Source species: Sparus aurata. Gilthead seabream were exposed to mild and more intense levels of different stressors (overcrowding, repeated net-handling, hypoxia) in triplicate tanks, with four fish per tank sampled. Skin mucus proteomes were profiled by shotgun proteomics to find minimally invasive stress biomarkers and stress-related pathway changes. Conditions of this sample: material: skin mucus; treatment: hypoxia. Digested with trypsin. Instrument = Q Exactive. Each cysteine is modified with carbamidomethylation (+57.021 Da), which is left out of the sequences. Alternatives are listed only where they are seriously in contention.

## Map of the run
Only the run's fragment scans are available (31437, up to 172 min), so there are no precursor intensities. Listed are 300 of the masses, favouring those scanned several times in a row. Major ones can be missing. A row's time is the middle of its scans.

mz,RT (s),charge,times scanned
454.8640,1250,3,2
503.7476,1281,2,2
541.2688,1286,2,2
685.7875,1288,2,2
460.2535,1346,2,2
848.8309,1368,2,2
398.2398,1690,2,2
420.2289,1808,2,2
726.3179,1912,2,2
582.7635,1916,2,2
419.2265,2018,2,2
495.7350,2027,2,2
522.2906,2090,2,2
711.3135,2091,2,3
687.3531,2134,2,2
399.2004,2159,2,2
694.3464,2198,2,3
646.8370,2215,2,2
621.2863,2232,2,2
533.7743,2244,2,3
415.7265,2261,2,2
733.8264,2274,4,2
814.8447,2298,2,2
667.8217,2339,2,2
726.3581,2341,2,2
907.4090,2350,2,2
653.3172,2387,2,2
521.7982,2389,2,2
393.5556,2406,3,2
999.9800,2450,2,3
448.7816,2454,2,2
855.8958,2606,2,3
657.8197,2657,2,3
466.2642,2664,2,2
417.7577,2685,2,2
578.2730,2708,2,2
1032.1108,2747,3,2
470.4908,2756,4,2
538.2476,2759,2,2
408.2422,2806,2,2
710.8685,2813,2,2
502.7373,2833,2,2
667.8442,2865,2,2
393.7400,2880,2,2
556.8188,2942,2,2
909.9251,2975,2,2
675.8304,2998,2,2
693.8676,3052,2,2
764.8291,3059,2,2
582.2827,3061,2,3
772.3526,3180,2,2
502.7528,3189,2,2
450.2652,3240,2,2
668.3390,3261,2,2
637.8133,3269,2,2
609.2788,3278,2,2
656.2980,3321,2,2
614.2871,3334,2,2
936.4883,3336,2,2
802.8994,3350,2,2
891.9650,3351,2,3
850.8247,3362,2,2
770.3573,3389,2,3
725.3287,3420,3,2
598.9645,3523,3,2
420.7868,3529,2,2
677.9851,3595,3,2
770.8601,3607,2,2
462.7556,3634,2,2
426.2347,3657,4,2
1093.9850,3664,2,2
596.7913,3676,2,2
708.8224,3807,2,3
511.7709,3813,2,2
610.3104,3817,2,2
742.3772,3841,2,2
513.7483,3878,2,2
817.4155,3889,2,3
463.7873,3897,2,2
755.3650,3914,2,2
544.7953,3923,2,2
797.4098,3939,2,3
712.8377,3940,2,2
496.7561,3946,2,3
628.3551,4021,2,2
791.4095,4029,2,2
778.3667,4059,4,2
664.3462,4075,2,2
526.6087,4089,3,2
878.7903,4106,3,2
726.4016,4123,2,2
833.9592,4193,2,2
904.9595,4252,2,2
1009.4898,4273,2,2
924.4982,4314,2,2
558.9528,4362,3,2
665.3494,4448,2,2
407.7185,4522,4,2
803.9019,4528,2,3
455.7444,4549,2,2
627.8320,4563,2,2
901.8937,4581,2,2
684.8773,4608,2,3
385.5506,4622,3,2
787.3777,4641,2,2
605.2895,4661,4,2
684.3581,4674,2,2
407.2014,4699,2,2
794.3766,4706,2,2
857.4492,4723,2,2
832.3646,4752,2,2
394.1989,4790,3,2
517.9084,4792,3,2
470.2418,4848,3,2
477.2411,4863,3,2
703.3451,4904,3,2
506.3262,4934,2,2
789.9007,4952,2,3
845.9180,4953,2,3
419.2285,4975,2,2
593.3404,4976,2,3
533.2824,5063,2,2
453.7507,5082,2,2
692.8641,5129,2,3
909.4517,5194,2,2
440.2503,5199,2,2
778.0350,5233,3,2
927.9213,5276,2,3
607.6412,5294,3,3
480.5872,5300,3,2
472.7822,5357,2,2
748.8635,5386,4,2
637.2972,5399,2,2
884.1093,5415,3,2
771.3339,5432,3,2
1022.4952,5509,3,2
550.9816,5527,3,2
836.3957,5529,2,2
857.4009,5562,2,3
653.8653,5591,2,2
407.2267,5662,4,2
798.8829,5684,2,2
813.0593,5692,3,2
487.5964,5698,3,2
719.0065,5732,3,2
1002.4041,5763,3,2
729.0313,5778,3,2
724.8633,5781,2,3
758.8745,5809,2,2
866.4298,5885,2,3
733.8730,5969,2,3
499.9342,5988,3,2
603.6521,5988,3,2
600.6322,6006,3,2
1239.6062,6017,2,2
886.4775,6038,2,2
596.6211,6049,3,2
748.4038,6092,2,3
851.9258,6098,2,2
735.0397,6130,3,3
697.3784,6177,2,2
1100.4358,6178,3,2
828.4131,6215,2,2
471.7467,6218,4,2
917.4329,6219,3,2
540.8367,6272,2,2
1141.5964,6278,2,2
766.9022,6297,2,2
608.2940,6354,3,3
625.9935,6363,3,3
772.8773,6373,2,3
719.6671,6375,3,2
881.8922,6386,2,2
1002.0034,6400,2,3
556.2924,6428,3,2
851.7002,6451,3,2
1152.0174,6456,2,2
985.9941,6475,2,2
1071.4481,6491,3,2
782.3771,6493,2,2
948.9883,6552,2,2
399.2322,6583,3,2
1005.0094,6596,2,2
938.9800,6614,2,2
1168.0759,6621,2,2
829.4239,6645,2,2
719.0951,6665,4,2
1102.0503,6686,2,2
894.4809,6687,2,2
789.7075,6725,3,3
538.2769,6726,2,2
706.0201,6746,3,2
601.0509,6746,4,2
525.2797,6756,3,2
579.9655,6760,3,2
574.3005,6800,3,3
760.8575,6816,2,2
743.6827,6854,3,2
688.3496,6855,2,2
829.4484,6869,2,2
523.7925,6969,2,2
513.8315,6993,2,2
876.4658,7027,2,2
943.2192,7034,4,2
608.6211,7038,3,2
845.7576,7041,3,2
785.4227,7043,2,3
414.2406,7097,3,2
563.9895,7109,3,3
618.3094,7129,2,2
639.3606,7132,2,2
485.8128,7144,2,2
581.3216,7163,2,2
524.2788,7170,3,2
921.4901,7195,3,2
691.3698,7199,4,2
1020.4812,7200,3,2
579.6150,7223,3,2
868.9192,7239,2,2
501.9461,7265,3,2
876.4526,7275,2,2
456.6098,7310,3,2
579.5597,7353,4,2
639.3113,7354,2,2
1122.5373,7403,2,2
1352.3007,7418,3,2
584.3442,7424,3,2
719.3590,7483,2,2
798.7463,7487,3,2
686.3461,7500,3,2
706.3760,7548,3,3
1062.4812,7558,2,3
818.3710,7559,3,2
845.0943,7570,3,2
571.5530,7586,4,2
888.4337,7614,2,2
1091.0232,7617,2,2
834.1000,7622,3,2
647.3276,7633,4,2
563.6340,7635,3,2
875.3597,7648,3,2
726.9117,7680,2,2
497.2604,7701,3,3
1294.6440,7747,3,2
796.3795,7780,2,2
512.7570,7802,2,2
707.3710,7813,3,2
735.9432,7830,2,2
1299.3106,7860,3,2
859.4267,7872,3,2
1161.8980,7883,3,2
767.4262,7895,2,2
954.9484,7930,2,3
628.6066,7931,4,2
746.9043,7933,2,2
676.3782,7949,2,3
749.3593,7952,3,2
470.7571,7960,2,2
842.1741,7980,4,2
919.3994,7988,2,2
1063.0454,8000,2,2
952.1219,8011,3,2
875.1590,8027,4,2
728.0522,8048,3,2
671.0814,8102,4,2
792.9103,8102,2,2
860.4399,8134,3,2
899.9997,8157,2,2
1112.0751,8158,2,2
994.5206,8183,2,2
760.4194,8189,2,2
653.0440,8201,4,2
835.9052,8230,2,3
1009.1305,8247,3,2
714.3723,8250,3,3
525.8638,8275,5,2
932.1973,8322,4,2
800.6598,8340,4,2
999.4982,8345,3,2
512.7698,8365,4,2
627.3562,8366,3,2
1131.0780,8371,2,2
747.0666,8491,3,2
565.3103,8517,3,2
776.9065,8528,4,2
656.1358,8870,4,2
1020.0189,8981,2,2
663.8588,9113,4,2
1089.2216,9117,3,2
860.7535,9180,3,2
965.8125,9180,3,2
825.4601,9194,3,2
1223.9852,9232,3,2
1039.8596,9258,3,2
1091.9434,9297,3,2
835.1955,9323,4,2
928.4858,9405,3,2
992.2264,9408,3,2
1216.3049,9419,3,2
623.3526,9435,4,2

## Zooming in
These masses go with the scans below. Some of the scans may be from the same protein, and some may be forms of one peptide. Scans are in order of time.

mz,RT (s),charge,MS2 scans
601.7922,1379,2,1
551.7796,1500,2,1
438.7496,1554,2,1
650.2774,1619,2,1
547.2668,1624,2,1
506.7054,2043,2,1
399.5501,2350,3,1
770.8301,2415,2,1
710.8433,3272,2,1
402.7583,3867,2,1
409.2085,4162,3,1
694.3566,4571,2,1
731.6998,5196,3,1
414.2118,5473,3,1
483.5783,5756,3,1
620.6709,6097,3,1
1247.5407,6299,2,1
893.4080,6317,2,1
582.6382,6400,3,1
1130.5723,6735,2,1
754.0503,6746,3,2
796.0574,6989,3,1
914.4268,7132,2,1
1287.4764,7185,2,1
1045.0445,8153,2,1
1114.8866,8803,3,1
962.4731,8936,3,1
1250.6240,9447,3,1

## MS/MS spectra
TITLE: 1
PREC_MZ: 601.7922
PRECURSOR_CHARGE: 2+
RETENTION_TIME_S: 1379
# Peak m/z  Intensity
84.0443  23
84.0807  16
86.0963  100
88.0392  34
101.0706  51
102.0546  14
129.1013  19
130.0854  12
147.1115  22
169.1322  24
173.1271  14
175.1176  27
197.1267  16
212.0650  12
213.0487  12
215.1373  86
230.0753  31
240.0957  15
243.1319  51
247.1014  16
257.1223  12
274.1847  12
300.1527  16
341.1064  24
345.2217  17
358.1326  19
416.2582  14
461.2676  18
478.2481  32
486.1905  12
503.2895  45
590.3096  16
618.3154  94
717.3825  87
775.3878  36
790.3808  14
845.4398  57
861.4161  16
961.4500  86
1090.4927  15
What each peak is: Q-NH3 immonium (84.0443), a1+ (88.0392), Q immonium (101.0706), y1+ (175.1176), b2-H2O+ (212.0650), b2-NH3+ (213.0487), b2+ (230.0753), internal-QQ (257.1223), y2+ (274.1847), b3-NH3+ (341.1064), y3+ (345.2217), b3+ (358.1326), y4+ (416.2582), y9-H2O++ (478.2481), b4+ (486.1905), y5+ (503.2895), y6+ (618.3154), y7+ (717.3825), y8+ (845.4398)
Best candidate: DNQQVDSAAVR
Match confidence: 0.99
Protein: Glutamate decarboxylase 3 (gad3, A0A671VKH2)

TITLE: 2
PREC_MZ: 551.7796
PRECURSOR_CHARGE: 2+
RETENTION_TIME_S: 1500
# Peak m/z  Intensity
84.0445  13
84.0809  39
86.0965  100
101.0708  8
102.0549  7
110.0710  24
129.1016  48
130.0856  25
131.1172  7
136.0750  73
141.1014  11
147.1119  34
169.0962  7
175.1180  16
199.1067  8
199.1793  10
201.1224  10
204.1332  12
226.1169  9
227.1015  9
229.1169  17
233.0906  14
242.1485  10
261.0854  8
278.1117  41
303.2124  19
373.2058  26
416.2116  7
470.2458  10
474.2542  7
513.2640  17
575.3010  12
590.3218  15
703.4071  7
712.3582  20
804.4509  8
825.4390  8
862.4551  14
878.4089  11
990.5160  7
What each peak is: E-H2O immonium (84.0445), K-NH3 immonium (84.0809), L/I immonium (86.0965), E immonium (102.0549), H immonium (110.0710), y1-H2O+ (129.1016), y1-NH3+ (130.0856), Y immonium (136.0750), y1+ (147.1119), internal-TP (199.1067), internal-PE (227.1015), y4-NH3++ (229.1169), b2-NH3+ (261.0854), b2+ (278.1117), y3+ (373.2058), y8++ (470.2458), y4+ (474.2542), y5+ (575.3010), y6+ (712.3582), y7+ (825.4390)
Best candidate: YNLHTTPEK
Match confidence: 0.99
Protein: SAC1 like phosphatidylinositide phosphatase a (SACM1L, A0A671VJ14)

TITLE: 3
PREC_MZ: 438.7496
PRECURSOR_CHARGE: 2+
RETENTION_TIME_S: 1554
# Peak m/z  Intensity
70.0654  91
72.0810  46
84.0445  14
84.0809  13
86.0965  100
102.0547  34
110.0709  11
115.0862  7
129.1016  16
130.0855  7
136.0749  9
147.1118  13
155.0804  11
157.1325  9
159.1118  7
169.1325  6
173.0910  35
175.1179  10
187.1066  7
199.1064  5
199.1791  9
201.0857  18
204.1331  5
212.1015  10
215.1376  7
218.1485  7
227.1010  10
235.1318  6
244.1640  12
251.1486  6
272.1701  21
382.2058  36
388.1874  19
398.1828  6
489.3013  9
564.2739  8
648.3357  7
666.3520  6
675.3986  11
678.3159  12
What each peak is: V immonium (72.0810), E-H2O immonium (84.0445), K-NH3 immonium (84.0809), L/I immonium (86.0965), E immonium (102.0547), y1-H2O+ (129.1016), y1-NH3+ (130.0855), y1+ (147.1118), a2+ (173.0910), b2+ (201.0857), y2+ (218.1485), y5+ (489.3013), y7+ (675.3986)
Best candidate: AESVASIAK with an M+1 precursor
Match confidence: 0.60
Protein: U4/U6 small nuclear ribonucleoprotein Prp31 (PRPF31, A0A671XIM9), if the peptide is right

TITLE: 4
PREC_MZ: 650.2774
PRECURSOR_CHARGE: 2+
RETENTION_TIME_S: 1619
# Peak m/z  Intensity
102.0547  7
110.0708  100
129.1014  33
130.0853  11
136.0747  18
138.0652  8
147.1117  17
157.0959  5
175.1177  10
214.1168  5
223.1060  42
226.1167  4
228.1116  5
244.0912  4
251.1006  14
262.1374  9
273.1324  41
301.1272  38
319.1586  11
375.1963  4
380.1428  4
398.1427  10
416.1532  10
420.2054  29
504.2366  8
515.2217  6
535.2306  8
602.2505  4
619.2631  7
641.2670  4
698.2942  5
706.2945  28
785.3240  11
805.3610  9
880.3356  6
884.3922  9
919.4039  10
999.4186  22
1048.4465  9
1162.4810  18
What each peak is: H immonium (110.0708), y1-H2O+ (129.1014), y1-NH3+ (130.0853), Y immonium (136.0747), y1+ (147.1117), internal-SY-CO (223.1060), internal-SY (251.1006), y2+ (262.1374), a2+ (273.1324), b2+ (301.1272), y3+ (319.1586), internal-YDT (380.1428), b3-H2O+ (398.1427), b3+ (416.1532), y4+ (420.2054), b4+ (515.2217), y5+ (535.2306), b5+ (602.2505), p-H2O++ (641.2670), y6+ (698.2942), y7+ (785.3240), b7+ (880.3356), y8+ (884.3922), y9+ (999.4186), y10+ (1162.4810)
Best candidate: HYDVSYDTGDK
Match confidence: 0.99
Protein: Glutamate decarboxylase 3 (gad3, A0A671VKH2)

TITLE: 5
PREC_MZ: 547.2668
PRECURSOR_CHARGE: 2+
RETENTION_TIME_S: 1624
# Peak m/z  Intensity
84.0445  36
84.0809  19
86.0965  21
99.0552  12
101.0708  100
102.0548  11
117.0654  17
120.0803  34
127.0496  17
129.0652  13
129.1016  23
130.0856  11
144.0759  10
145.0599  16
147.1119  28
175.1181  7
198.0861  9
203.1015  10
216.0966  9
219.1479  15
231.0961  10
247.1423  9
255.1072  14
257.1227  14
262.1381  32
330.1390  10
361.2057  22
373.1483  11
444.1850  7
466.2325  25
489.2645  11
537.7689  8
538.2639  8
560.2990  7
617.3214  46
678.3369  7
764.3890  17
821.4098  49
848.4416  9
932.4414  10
What each peak is: Q-NH3 immonium (84.0445), K-NH3 immonium (84.0809), Q immonium (101.0708), a2+ (117.0654), F immonium (120.0803), b2-H2O+ (127.0496), internal-GA (129.0652), y1-H2O+ (129.1016), y1-NH3+ (130.0856), b2+ (145.0599), y1+ (147.1119), internal-SQ-H2O (198.0861), internal-SQ (216.0966), b3-H2O+ (255.1072), internal-GAQ (257.1227), y2+ (262.1381), b4+ (330.1390), y3+ (361.2057), y9-H2O++ (466.2325), y4+ (489.2645), p-H2O++ (538.2639), y5+ (560.2990), y6+ (617.3214), y7+ (764.3890), y8+ (821.4098), y9-NH3+ (932.4414)
Best candidate: GSQGFGAQVDK
Match confidence: 0.99
Protein: Glutamate decarboxylase 3 (gad3, A0A671VKH2)

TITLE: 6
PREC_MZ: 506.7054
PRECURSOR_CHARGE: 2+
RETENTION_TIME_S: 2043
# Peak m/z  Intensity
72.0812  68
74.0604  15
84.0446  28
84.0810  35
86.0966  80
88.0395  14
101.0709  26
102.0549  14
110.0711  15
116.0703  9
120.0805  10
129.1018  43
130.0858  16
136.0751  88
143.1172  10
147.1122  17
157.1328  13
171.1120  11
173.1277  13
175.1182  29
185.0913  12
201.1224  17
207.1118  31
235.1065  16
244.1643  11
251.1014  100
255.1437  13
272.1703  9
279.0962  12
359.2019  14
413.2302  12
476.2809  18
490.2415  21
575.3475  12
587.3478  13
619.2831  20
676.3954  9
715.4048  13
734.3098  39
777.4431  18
What each peak is: E-H2O immonium (84.0446), a1+ (88.0395), E immonium (102.0549), Y immonium (136.0751), y1+ (175.1182), a2+ (251.1014), y2-NH3+ (255.1437), y2+ (272.1703), b2+ (279.0962), y3+ (359.2019), y4+ (490.2415), y5+ (619.2831), y6+ (734.3098)
Best candidate: DYDEMSPR
Match confidence: 0.99
Protein: Heterogeneous nuclear ribonucleoprotein K (HNRNPK, A0A671V346)
Likely interfering peptide: YATTVITSR [z=2] - b2+ (235.1065), y4+ (476.2809), y5+ (575.3475), y6+ (676.3954), y7+ (777.4431)

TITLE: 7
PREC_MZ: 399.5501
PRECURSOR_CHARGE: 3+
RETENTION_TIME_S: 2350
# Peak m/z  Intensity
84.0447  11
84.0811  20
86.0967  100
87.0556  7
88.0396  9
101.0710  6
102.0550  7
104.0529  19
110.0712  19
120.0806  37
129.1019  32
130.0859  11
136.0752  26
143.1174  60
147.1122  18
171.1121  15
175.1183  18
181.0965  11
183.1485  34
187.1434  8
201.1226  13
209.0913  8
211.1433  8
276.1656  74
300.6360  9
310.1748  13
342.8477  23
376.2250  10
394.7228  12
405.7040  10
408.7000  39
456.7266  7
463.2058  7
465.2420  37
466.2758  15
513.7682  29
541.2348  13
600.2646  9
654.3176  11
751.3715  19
What each peak is: L/I immonium (86.0967), D immonium (88.0396), a2+ (143.1174), b2+ (171.1121), y1+ (175.1183), internal-LP-CO (183.1485), internal-LP (211.1433), y2+ (276.1656), y9+++ (342.8477), b8-H2O++ (394.7228), y7++ (408.7000), y8-NH3++ (456.7266), y8++ (465.2420), y9++ (513.7682)
Best candidate: GLPLGPDRDTR
Match confidence: 0.99
Protein: Glutamate decarboxylase 3 (gad3, A0A671VKH2)

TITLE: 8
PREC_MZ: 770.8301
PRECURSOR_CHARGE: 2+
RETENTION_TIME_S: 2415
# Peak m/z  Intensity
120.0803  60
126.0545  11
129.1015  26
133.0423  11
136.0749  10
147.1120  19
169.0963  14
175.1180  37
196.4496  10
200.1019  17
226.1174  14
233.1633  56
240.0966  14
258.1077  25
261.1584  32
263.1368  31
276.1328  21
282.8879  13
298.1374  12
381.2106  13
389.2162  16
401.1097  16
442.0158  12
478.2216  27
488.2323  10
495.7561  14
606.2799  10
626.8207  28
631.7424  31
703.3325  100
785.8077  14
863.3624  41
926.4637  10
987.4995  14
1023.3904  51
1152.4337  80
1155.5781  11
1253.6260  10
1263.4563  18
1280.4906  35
What each peak is: F immonium (120.0803), C(cam) immonium (133.0423), y1+ (175.1180), internal-PQ (226.1174), a2+ (233.1633), internal-QE-H2O (240.0966), internal-QE (258.1077), b2+ (261.1584), internal-FQ (276.1328), b3+ (389.2162), y4+ (478.2216), y5+ (606.2799), y10-H2O++ (631.7424), y6+ (703.3325), y7+ (863.3624), y8+ (1023.3904), y9+ (1152.4337), y10-NH3+ (1263.4563), y10+ (1280.4906)
Best candidate: LFQECCPQSTDR
Match confidence: 0.99
Protein: Heterogeneous nuclear ribonucleoprotein K (HNRNPK, A0A671V346)

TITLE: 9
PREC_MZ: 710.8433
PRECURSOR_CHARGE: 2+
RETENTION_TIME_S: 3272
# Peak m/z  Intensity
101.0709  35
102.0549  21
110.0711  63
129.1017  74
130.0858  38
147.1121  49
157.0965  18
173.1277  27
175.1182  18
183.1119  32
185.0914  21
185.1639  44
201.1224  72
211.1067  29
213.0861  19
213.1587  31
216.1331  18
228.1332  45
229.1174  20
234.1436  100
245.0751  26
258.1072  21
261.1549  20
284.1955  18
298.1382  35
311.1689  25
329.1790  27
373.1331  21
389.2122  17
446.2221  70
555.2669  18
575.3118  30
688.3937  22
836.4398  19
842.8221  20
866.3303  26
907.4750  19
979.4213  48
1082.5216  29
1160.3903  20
What each peak is: E immonium (102.0549), y1-H2O+ (129.1017), y1-NH3+ (130.0858), y1+ (147.1121), b2-NH3+ (211.1067), b2+ (228.1332), b3-H2O+ (311.1689), b3+ (329.1790), y8+ (866.3303), y9+ (979.4213)
Best candidate: LNTILEDSGDDTK
Match confidence: 0.90
Protein: Epiplakin 1 (EPPK1, A0A671YTV5)

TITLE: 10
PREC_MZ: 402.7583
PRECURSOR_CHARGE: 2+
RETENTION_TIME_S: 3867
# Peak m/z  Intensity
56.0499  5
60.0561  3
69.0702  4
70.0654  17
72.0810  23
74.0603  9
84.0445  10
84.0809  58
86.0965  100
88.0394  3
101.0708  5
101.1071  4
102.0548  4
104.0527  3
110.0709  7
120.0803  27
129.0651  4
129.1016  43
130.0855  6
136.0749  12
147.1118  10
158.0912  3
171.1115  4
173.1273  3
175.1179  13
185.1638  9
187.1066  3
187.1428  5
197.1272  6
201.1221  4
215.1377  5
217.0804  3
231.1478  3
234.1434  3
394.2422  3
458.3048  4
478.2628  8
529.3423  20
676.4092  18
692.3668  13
What each peak is: K-NH3 immonium (84.0809), L/I immonium (86.0965), a1+ (101.1071), F immonium (120.0803), y1-NH3+ (158.0912), y1+ (175.1179), p-NH3++ (394.2422), y4+ (458.3048), y5+ (529.3423), y6+ (676.4092)
Best candidate: KFALLGR
Match confidence: 0.95
Protein: Large ribosomal subunit protein uL13 (RPL13A, A0A671TW57)

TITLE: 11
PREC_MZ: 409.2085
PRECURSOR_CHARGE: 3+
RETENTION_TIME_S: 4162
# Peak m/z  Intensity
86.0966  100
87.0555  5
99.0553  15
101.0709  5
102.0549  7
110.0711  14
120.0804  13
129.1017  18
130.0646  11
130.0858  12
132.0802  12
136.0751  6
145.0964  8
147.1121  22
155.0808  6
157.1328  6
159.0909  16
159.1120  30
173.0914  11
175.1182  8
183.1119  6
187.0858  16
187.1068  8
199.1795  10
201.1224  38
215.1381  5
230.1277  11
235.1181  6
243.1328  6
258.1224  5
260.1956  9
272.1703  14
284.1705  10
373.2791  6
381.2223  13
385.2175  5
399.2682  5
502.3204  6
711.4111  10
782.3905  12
What each peak is: N immonium (87.0555), H immonium (110.0711), y1-H2O+ (129.1017), y1-NH3+ (130.0858), y1+ (147.1121), W immonium (159.0909), a2+ (230.1277), b2+ (258.1224), y2+ (284.1705), y3+ (381.2223), y6+ (782.3905)
Best candidate: AWSVTWNPHK
Match confidence: 0.99
Protein: Glutamate decarboxylase 3 (gad3, A0A671VKH2)

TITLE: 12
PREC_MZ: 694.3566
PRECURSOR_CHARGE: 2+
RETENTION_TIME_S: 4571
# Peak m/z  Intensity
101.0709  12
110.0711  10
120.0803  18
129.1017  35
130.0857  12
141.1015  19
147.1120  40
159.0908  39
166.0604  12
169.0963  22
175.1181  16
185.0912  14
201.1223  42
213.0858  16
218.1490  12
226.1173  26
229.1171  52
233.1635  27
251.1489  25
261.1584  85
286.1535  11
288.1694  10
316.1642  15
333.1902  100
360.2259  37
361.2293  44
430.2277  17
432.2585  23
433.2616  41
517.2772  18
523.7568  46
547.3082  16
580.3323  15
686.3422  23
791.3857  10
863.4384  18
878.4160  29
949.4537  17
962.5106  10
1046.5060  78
What each peak is: y1+ (175.1181), a2+ (201.1223), b2+ (229.1171), y10++ (523.7568), y6-H2O+ (686.3422), y7+ (791.3857), y8+ (878.4160), y9+ (949.4537), y10+ (1046.5060)
Best candidate: DLLPASSGEEITR
Match confidence: 0.99
Protein: Glutamate decarboxylase 3 (gad3, A0A671VKH2)

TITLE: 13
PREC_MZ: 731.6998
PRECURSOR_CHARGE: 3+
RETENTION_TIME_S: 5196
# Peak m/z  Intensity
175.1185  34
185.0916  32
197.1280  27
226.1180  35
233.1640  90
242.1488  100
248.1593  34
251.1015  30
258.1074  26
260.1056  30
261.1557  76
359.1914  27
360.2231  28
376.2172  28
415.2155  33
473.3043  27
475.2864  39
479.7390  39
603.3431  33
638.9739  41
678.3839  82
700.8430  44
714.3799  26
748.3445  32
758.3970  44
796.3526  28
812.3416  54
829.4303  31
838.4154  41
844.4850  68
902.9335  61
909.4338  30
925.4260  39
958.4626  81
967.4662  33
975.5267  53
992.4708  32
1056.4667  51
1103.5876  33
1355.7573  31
What each peak is: a2+ (233.1640), b2+ (261.1557), y4+ (360.2231), y5+ (473.3043), y13++ (678.3839), y14++ (758.3970), y15++ (838.4154), y16++ (902.9335), b16-NH3++ (958.4626), y13+ (1355.7573)
Best candidate: LFQECCPQSTDRVVLVGGK
Match confidence: 0.90
Protein: Heterogeneous nuclear ribonucleoprotein K (HNRNPK, A0A671V346)
Likely interfering peptide: LQHAGPPQEMQMLQQVQTK [z=3] - b2+ (242.1488), y2+ (248.1593), y3+ (376.2172), y4+ (475.2864), y5+ (603.3431), b8+ (829.4303), y7+ (844.4850), y8+ (975.5267), y9+ (1103.5876)

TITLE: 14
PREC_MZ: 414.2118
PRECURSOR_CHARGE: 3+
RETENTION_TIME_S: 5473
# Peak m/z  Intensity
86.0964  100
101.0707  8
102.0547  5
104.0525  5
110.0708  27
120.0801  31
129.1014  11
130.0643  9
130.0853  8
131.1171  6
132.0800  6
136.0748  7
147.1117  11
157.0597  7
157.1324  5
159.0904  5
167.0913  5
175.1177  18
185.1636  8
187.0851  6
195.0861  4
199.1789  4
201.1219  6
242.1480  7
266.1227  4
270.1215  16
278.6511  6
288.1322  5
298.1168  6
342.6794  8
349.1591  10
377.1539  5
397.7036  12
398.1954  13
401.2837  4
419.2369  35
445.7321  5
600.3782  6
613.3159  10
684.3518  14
What each peak is: L/I immonium (86.0964), Q immonium (101.0707), a1+ (102.0547), H immonium (110.0708), F immonium (120.0801), W immonium (159.0904), internal-GH-CO (167.0913), y1+ (175.1177), internal-GH (195.0861), internal-LQ (242.1480), internal-AGH (266.1227), y4++ (278.6511), a2+ (288.1322), b2-H2O+ (298.1168), y6++ (342.6794), y7-NH3++ (398.1954), y3+ (419.2369), y5+ (613.3159), y6+ (684.3518)
Best candidate: EWLQAGHPFR
Match confidence: 0.99
Protein: Myotubularin-related protein 9 (MTMR9, A0A671VPJ0)

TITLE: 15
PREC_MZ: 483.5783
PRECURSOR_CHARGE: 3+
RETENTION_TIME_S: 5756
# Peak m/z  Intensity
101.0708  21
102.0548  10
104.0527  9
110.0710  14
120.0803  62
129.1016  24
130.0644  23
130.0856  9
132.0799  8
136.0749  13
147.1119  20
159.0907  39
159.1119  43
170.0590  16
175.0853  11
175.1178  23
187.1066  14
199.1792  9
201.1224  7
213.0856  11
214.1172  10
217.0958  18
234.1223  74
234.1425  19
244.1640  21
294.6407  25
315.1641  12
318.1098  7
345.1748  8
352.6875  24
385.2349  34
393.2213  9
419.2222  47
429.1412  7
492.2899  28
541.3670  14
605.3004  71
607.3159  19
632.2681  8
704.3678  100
What each peak is: Q immonium (101.0708), E immonium (102.0548), M immonium (104.0527), y1-H2O+ (129.1016), y1-NH3+ (130.0856), y1+ (147.1119), W immonium (159.0907), a2+ (159.1119), b2+ (187.1066), y2+ (234.1425), y5-NH3++ (294.6407), b3+ (315.1641), internal-MEG (318.1098), y3-NH3+ (345.1748), y6++ (352.6875), y4+ (419.2222), y5+ (605.3004), b6+ (632.2681), y6+ (704.3678)
Best candidate: SVQMEGLVWGQSK
Match confidence: 0.99
Protein: Elongation factor 1-beta (EEF1B2, A0A671YXD7)

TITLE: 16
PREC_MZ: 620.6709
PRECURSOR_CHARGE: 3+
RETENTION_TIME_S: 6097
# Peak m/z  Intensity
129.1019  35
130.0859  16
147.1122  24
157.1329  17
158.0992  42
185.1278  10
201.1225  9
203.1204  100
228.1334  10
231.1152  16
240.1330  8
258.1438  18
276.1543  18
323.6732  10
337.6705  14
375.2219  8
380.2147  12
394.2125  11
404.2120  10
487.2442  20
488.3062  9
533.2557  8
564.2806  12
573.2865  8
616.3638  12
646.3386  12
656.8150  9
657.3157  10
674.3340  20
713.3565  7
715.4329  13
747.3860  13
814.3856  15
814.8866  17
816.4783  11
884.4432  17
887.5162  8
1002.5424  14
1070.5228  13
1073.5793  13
What each peak is: y1-H2O+ (129.1019), y1-NH3+ (130.0859), y1+ (147.1122), a2+ (157.1329), b2+ (185.1278), internal-TV (201.1225), internal-VQ (228.1334), y2-H2O+ (258.1438), y2+ (276.1543), b6++ (337.6705), y3+ (375.2219), b7++ (394.2125), b9++ (487.2442), y4+ (488.3062), b11-H2O++ (564.2806), b11++ (573.2865), y5+ (616.3638), b6+ (674.3340), y6+ (715.4329), y7+ (816.4783), y8+ (887.5162), y9+ (1002.5424), y10+ (1073.5793)
Best candidate: LAQHSHLADATVQLVEK
Match confidence: 0.99
Protein: 15-hydroxyprostaglandin dehydrogenase [NAD(+)] (zgc:56585, A0A671YDM0)
Likely interfering peptide: MVSDINGAWHTLEGAEK [z=3] - b2+ (231.1152), y4+ (404.2120), y5+ (533.2557), y6+ (646.3386), y7+ (747.3860), y8+ (884.4432), y9+ (1070.5228)

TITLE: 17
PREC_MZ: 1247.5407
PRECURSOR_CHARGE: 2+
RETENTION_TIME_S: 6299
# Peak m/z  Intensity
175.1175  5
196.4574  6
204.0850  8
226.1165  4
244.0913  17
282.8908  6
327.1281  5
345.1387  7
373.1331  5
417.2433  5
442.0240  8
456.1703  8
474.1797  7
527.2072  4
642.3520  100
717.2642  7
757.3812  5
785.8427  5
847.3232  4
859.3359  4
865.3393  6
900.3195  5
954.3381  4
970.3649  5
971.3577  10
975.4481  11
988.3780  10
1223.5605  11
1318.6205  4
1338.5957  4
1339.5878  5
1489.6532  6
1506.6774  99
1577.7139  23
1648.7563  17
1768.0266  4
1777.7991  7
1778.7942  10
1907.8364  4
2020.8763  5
What each peak is: y1+ (175.1175), internal-PQ (226.1165), b2+ (244.0913), b3-H2O+ (327.1281), b3+ (345.1387), internal-ENE (373.1331), y3+ (417.2433), b4-H2O+ (456.1703), b4+ (474.1797), y5+ (642.3520), b6+ (717.2642), y6+ (757.3812), b8-NH3+ (900.3195), b9-H2O+ (970.3649), b9-NH3+ (971.3577), y8+ (975.4481), b9+ (988.3780), y10+ (1223.5605), y11+ (1338.5957), y11+ isotope (1339.5878), y13-NH3+ (1489.6532), y13+ (1506.6774), y14+ (1577.7139), y15+ (1648.7563), y16+ (1777.7991), y16+ isotope (1778.7942), y18+ (2020.8763)
Best candidate: DQTENEEAAPADTFSMDPQLER
Match confidence: 0.99
Protein: Dynamin-2 (DNM2, A0A671YUL6)

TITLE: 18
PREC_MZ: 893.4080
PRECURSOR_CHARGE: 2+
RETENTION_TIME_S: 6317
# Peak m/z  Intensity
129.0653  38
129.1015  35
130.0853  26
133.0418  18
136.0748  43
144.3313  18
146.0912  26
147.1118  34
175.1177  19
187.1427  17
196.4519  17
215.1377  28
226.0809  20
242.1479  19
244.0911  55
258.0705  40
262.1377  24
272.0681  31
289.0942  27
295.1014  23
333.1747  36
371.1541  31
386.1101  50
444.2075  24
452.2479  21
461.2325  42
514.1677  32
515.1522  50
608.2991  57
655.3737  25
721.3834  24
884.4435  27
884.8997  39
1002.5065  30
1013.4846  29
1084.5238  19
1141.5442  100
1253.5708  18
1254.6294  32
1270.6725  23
What each peak is: internal-GA (129.0653), y1-H2O+ (129.1015), y1-NH3+ (130.0853), C(cam) immonium (133.0418), Y immonium (136.0748), y1+ (147.1118), internal-NE-H2O (226.0809), internal-LGA (242.1479), internal-NE (244.0911), y2+ (262.1377), b2-NH3+ (272.0681), b2+ (289.0942), y3+ (333.1747), b3-NH3+ (386.1101), y4-NH3+ (444.2075), y4+ (461.2325), b4-H2O+ (514.1677), b4-NH3+ (515.1522), y5+ (608.2991), y6+ (721.3834), y7+ (884.4435), y8+ (1013.4846), y9+ (1084.5238), y10+ (1141.5442), y11+ (1254.6294)
Best candidate: QCNELGAEYLFQADK
Match confidence: 0.99
Protein: Glutamate decarboxylase 3 (gad3, A0A671VKH2)

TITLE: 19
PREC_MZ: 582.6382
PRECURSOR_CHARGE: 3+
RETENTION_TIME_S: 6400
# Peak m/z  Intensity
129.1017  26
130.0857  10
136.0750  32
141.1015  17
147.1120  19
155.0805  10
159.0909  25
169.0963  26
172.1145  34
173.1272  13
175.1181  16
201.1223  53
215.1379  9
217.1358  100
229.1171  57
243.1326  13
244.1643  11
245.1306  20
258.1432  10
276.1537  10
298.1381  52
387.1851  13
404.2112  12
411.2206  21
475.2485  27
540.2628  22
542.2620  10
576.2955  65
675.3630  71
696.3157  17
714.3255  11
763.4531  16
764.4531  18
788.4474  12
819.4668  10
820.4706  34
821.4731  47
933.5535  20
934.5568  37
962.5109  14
What each peak is: y1-H2O+ (129.1017), y1-NH3+ (130.0857), y1+ (147.1120), a2+ (217.1358), b2+ (245.1306), y2-H2O+ (258.1432), y2+ (276.1537), internal-PAE (298.1381), y3-NH3+ (387.1851), y3+ (404.2112), internal-IPAE (411.2206), y4+ (475.2485), internal-PAELE (540.2628), b5+ (542.2620), y5+ (576.2955), y6+ (675.3630), y7+ (788.4474), y9+ (962.5109)
Best candidate: MIPAELESSIVTAQEK
Match confidence: 0.99
Protein: Glutamate decarboxylase 3 (gad3, A0A671VKH2)

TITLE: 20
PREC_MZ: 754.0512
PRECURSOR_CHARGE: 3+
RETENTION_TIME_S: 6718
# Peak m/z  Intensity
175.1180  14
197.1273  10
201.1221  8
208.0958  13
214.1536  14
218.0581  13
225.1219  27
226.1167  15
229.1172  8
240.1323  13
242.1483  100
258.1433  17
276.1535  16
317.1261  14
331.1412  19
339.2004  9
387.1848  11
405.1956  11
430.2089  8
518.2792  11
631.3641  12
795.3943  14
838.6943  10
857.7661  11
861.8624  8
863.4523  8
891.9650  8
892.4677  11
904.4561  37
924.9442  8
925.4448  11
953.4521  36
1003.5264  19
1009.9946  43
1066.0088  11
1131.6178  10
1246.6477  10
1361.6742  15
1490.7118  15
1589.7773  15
What each peak is: internal-VE-CO (201.1221), a2+ (214.1536), internal-GC (218.0581), b2-NH3+ (225.1219), internal-VE (229.1172), b2+ (242.1483), y2-H2O+ (258.1433), y2+ (276.1535), internal-GCV (317.1261), internal-IGC (331.1412), y3-H2O+ (387.1848), y3+ (405.1956), internal-IGCV (430.2089), y4+ (518.2792), y5+ (631.3641), y14++ (795.3943), y8+ (904.4561), y16++ (924.9442), y16++ isotope (925.4448), y17++ (953.4521), y9+ (1003.5264), y18++ (1009.9946), y10+ (1131.6178), y11+ (1246.6477), y12+ (1361.6742), y13+ (1490.7118), y14+ (1589.7773)
Best candidate: LQIGCVVEDDKVGTDILEEK
Match confidence: 0.99
Protein: Elongation factor 1-beta (EEF1B2, A0A671YXD7)

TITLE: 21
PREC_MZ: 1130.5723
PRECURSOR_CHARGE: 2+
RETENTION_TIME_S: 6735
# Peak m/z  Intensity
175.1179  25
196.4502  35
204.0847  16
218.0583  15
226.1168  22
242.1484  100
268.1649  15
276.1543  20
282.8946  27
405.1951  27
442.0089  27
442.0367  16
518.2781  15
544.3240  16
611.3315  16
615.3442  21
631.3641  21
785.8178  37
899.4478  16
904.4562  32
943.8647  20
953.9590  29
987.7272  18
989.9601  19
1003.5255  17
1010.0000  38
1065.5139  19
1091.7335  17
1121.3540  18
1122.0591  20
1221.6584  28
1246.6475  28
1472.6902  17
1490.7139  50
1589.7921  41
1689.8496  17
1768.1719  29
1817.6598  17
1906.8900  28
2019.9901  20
The same neutral mass as scan 20, in a different charge state and at about the same time. Shared peaks include that scan's y4+, y5+, y8+, y9+, y11+, y13+, y14+ and y18++.
What each peak is: internal-GC (218.0583), b2+ (242.1484), y2+ (276.1543), y3+ (405.1951), y4+ (518.2781), y5+ (631.3641), y8+ (904.4562), y9+ (1003.5255), y18++ (1010.0000), y19-NH3++ (1065.5139), p-NH3++ (1122.0591), y11+ (1246.6475), y13-H2O+ (1472.6902), y13+ (1490.7139), y14+ (1589.7921)
Best candidate: LQIGCVVEDDKVGTDILEEK
Match confidence: 0.99
Protein: Elongation factor 1-beta (EEF1B2, A0A671YXD7)

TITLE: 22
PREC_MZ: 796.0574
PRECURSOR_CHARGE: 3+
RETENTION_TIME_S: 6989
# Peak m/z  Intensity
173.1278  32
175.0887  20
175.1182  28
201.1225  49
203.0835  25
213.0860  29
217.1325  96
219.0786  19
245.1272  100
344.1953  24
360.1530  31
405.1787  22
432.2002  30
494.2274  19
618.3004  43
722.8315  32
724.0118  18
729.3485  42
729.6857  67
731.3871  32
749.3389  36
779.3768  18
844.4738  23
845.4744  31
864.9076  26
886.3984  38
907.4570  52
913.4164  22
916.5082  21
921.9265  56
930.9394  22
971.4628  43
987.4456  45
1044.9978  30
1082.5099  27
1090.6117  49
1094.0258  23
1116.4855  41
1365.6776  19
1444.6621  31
What each peak is: a2+ (173.1278), y1+ (175.1182), b2+ (201.1225), internal-PF-CO (217.1325), internal-MS (219.0786), internal-PF (245.1272), internal-PFV (344.1953), y3+ (432.2002), y8++ (494.2274), y5+ (618.3004), y12++ (722.8315), y19+++ (729.3485), y19+++ isotope (729.6857), y6+ (749.3389), y13++ (779.3768), y15++ (864.9076), y7+ (886.3984), y16-NH3++ (913.4164), y16++ (921.9265), y17++ (971.4628), y8+ (987.4456), y18++ (1044.9978), y9+ (1116.4855), y12+ (1444.6621)
Best candidate: VTPFVNGNITNLETHMSVCPR
Match confidence: 0.99
Protein: Interferon-induced protein 35 (IFI35, A0A671X926)

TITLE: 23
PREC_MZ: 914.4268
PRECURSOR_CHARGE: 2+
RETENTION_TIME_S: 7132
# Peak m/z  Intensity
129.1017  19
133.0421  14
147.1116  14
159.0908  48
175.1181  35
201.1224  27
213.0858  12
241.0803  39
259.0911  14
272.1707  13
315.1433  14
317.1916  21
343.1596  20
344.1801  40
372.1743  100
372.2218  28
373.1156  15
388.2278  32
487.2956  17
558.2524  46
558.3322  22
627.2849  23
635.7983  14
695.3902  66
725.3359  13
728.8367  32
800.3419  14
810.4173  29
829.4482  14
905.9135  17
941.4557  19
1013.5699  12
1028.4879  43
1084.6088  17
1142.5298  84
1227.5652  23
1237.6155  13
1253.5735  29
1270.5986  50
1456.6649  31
What each peak is: W immonium (159.0908), y1+ (175.1181), b2-H2O+ (241.0803), b2+ (259.0911), internal-WQ (315.1433), y3+ (317.1916), a3+ (344.1801), b3+ (372.1743), y4+ (388.2278), y5+ (487.2956), b4+ (558.2524), y6+ (558.3322), y12-NH3++ (627.2849), y12++ (635.7983), y7+ (695.3902), y13++ (728.8367), y8+ (810.4173), p-NH3++ (905.9135), y9+ (941.4557), y10+ (1028.4879), y11+ (1142.5298), y12+ (1270.5986), y13+ (1456.6649)
Best candidate: (ac)-TDLWQNSMDHAVAAAR
Match confidence: 0.99
Protein: Inositol-1-monophosphatase (IMPA1, A0A671Z4X4)

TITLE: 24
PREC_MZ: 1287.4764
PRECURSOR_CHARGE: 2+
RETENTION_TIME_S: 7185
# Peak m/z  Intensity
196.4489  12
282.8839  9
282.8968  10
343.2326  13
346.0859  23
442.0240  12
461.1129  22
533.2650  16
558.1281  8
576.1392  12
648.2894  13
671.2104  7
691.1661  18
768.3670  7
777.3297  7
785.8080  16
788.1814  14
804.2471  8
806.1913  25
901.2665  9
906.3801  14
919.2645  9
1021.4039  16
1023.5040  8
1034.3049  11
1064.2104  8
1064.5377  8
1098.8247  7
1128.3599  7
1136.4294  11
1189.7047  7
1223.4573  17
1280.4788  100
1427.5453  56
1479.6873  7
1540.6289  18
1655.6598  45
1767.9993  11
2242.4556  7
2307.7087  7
What each peak is: b3+ (346.0859), b4+ (461.1129), y5+ (533.2650), b5-H2O+ (558.1281), b5+ (576.1392), y6+ (648.2894), b6+ (691.1661), y7+ (777.3297), b7-H2O+ (788.1814), b7+ (806.1913), b8-H2O+ (901.2665), y8+ (906.3801), y9+ (1021.4039), b9+ (1034.3049), y10+ (1136.4294), y11+ (1223.4573), y12+ (1280.4788), y13+ (1427.5453), y14+ (1540.6289), y15+ (1655.6598)
Best candidate: DDDDDDDIDLFGSDDEEDSEAAR
Match confidence: 0.99
Protein: Elongation factor 1-beta (EEF1B2, A0A671YXD7)

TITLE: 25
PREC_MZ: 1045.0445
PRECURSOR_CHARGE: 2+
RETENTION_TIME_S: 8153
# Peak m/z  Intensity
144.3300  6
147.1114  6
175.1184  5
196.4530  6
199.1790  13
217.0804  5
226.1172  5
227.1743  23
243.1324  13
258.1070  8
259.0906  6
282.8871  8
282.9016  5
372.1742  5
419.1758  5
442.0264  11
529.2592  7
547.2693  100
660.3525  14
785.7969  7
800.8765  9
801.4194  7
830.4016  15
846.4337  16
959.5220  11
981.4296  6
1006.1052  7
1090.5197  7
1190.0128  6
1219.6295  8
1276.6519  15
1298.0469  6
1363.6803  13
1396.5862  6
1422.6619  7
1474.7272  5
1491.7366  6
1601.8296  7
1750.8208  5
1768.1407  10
What each peak is: y1+ (147.1114), a2+ (199.1790), internal-SE (217.0804), b2+ (227.1743), internal-IE (243.1324), internal-EQ (258.1070), internal-EE (259.0906), internal-IEE (372.1742), y5-H2O+ (529.2592), y5+ (547.2693), y6+ (660.3525), y7+ (846.4337), y8+ (959.5220), y10+ (1219.6295), y11+ (1276.6519), y12+ (1363.6803), y13+ (1491.7366)
Best candidate: LIIEEQSGPYIWIPSSEK
Match confidence: 0.99
Protein: Discs large MAGUK scaffold protein 3 (DLG3, A0A671UMS3)

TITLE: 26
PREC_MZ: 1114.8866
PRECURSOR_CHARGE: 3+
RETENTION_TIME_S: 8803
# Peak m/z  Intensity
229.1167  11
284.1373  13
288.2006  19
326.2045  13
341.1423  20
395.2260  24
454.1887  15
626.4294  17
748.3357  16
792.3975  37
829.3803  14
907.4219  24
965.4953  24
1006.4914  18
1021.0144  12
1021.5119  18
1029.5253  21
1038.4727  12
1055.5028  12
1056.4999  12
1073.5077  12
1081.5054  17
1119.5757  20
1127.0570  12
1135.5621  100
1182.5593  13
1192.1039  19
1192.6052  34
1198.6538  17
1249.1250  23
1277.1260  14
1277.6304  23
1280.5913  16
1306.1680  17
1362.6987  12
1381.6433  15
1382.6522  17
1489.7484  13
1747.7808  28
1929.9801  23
What each peak is: internal-LD (229.1167), internal-PDQ (341.1423), b5-H2O+ (454.1887), y6+ (792.3975), y7+ (907.4219), y16++ (965.4953), y8+ (1006.4914), y17-NH3++ (1021.0144), y17-NH3++ isotope (1021.5119), y17++ (1029.5253), b10-H2O+ (1055.5028), b10-NH3+ (1056.4999), y9+ (1119.5757), y19-NH3++ (1127.0570), y19++ (1135.5621), y20++ (1192.1039), y20++ isotope (1192.6052), y21++ (1249.1250), y23++ (1362.6987), y12+ (1489.7484), y16+ (1929.9801)
Best candidate: EGLDGFNLNLPDQPETLEQILVDCRDTLK
Match confidence: 0.90
Protein: Glutamate decarboxylase 3 (gad3, A0A671VKH2)

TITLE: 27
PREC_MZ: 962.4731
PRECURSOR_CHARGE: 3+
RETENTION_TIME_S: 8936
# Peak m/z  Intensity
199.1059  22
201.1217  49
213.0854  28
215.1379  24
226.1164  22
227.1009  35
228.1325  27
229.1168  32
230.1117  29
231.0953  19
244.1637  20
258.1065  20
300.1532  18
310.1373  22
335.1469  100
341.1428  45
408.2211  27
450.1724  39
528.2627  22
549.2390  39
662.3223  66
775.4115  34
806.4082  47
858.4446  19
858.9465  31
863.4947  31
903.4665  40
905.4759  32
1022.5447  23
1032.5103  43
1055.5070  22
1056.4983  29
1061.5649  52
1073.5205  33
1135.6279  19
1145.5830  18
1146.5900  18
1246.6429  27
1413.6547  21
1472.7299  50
Relative to scan 26, the neutral mass is about 457.24 Da lighter. Moved by the same mass: that scan's y7+ to 450.1724 (y3+ here), y8+ to 549.2390 (y4+ here), y9+ to 662.3223 (y5+ here), y12+ to 1032.5103 (y8+ here), y16+ to 1472.7299 (y12+ here).
What each peak is: internal-PE-CO (199.1059), internal-LD-CO (201.1217), internal-PD (213.0854), internal-TL (215.1379), internal-QP (226.1164), internal-PE (227.1009), internal-NL (228.1325), internal-LD (229.1168), internal-EQ-CO (230.1117), internal-ET (231.0953), internal-EQ (258.1065), b3+ (300.1532), y2+ (335.1469), internal-PDQ (341.1428), y3+ (450.1724), y4+ (549.2390), y5+ (662.3223), y6+ (775.4115), y7+ (903.4665), y8+ (1032.5103), b10-H2O+ (1055.5070), b10-NH3+ (1056.4983), b10+ (1073.5205), y9+ (1145.5830), y9+ isotope (1146.5900), y10+ (1246.6429), b13+ (1413.6547), y12+ (1472.7299)
Best candidate: EGLDGFNLNLPDQPETLEQILVDCR
Match confidence: 0.99
Protein: Glutamate decarboxylase 3 (gad3, A0A671VKH2)

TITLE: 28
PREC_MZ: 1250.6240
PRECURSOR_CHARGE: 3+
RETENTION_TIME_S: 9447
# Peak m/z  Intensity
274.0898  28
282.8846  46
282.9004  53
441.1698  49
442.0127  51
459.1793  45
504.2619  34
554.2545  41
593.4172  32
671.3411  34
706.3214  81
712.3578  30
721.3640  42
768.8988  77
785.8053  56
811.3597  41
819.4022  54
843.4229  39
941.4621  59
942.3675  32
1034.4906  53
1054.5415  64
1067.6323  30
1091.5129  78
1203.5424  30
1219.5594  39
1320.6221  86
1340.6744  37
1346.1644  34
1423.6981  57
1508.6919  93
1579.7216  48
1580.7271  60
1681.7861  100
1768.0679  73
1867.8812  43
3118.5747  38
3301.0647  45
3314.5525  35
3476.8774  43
What each peak is: b4-H2O+ (441.1698), b4+ (459.1793), y4+ (504.2619), b5-H2O+ (554.2545), y6+ (706.3214), b7-NH3+ (811.3597), y7+ (819.4022), b8+ (941.4621), y9+ (1034.4906), b9+ (1054.5415), y10+ (1091.5129), y11+ (1219.5594), y12+ (1320.6221), b12+ (1340.6744), b13-H2O+ (1423.6981), y14+ (1508.6919), y15+ (1579.7216), y15+ isotope (1580.7271)
Best candidate: NNETLQQILTNATIMVVSVTASTTQGSQLSDDELK
Match confidence: 0.90
Protein: U4/U6 small nuclear ribonucleoprotein Prp31 (PRPF31, A0A671XIM9)

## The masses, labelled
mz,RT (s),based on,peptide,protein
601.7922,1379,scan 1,DNQQVDSAAVR,gad3
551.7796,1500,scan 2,YNLHTTPEK,SACM1L
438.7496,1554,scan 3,AESVASIAK with an M+1 precursor (uncertain),"PRPF31, if the peptide is right"
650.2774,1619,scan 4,HYDVSYDTGDK,gad3
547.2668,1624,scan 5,GSQGFGAQVDK,gad3
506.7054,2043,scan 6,DYDEMSPR,HNRNPK
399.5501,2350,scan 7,GLPLGPDRDTR,gad3
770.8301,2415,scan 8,LFQECCPQSTDR,HNRNPK
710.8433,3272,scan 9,LNTILEDSGDDTK,EPPK1
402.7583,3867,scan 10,KFALLGR,RPL13A
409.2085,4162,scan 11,AWSVTWNPHK,gad3
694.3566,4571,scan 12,DLLPASSGEEITR,gad3
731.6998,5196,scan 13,LFQECCPQSTDRVVLVGGK,HNRNPK
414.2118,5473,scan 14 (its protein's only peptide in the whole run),EWLQAGHPFR,MTMR9 (rests on one peptide)
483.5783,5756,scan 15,SVQMEGLVWGQSK,EEF1B2
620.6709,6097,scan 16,LAQHSHLADATVQLVEK,15-hydroxyprostaglandin dehydrogenase [NAD(+)] (A0A671YDM0)
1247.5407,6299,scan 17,DQTENEEAAPADTFSMDPQLER,DNM2
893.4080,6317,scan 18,QCNELGAEYLFQADK,gad3
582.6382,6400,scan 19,MIPAELESSIVTAQEK,gad3
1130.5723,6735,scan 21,LQIGCVVEDDKVGTDILEEK,EEF1B2
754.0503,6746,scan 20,LQIGCVVEDDKVGTDILEEK,EEF1B2
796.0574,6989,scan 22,VTPFVNGNITNLETHMSVCPR,IFI35
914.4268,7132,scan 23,(ac)-TDLWQNSMDHAVAAAR,IMPA1
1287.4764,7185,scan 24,DDDDDDDIDLFGSDDEEDSEAAR,EEF1B2
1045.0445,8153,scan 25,LIIEEQSGPYIWIPSSEK,DLG3
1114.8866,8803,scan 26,EGLDGFNLNLPDQPETLEQILVDCRDTLK,gad3
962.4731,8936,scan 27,EGLDGFNLNLPDQPETLEQILVDCR,gad3
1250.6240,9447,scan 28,NNETLQQILTNATIMVVSVTASTTQGSQLSDDELK,PRPF31

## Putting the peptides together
- Scans 1, 4, 5, 7, 11, 12, 18, 19, 26 and 27: 10 peptides of Glutamate decarboxylase 3 (gad3, A0A671VKH2). These scans cover residues 18-28, 44-56, 91-119, 261-276, 338-347, 368-393, 414-424 and 466-476 of its 536 residues.
- Scans 6, 8 and 13: 3 peptides of Heterogeneous nuclear ribonucleoprotein K (HNRNPK, A0A671V346). These scans cover residues 156-174 and 265-272 of its 436 residues.
- Scans 15, 20, 21 and 24: 3 peptides of Elongation factor 1-beta (EEF1B2, A0A671YXD7). These scans cover residues 97-119, 166-178 and 189-208 of its 227 residues.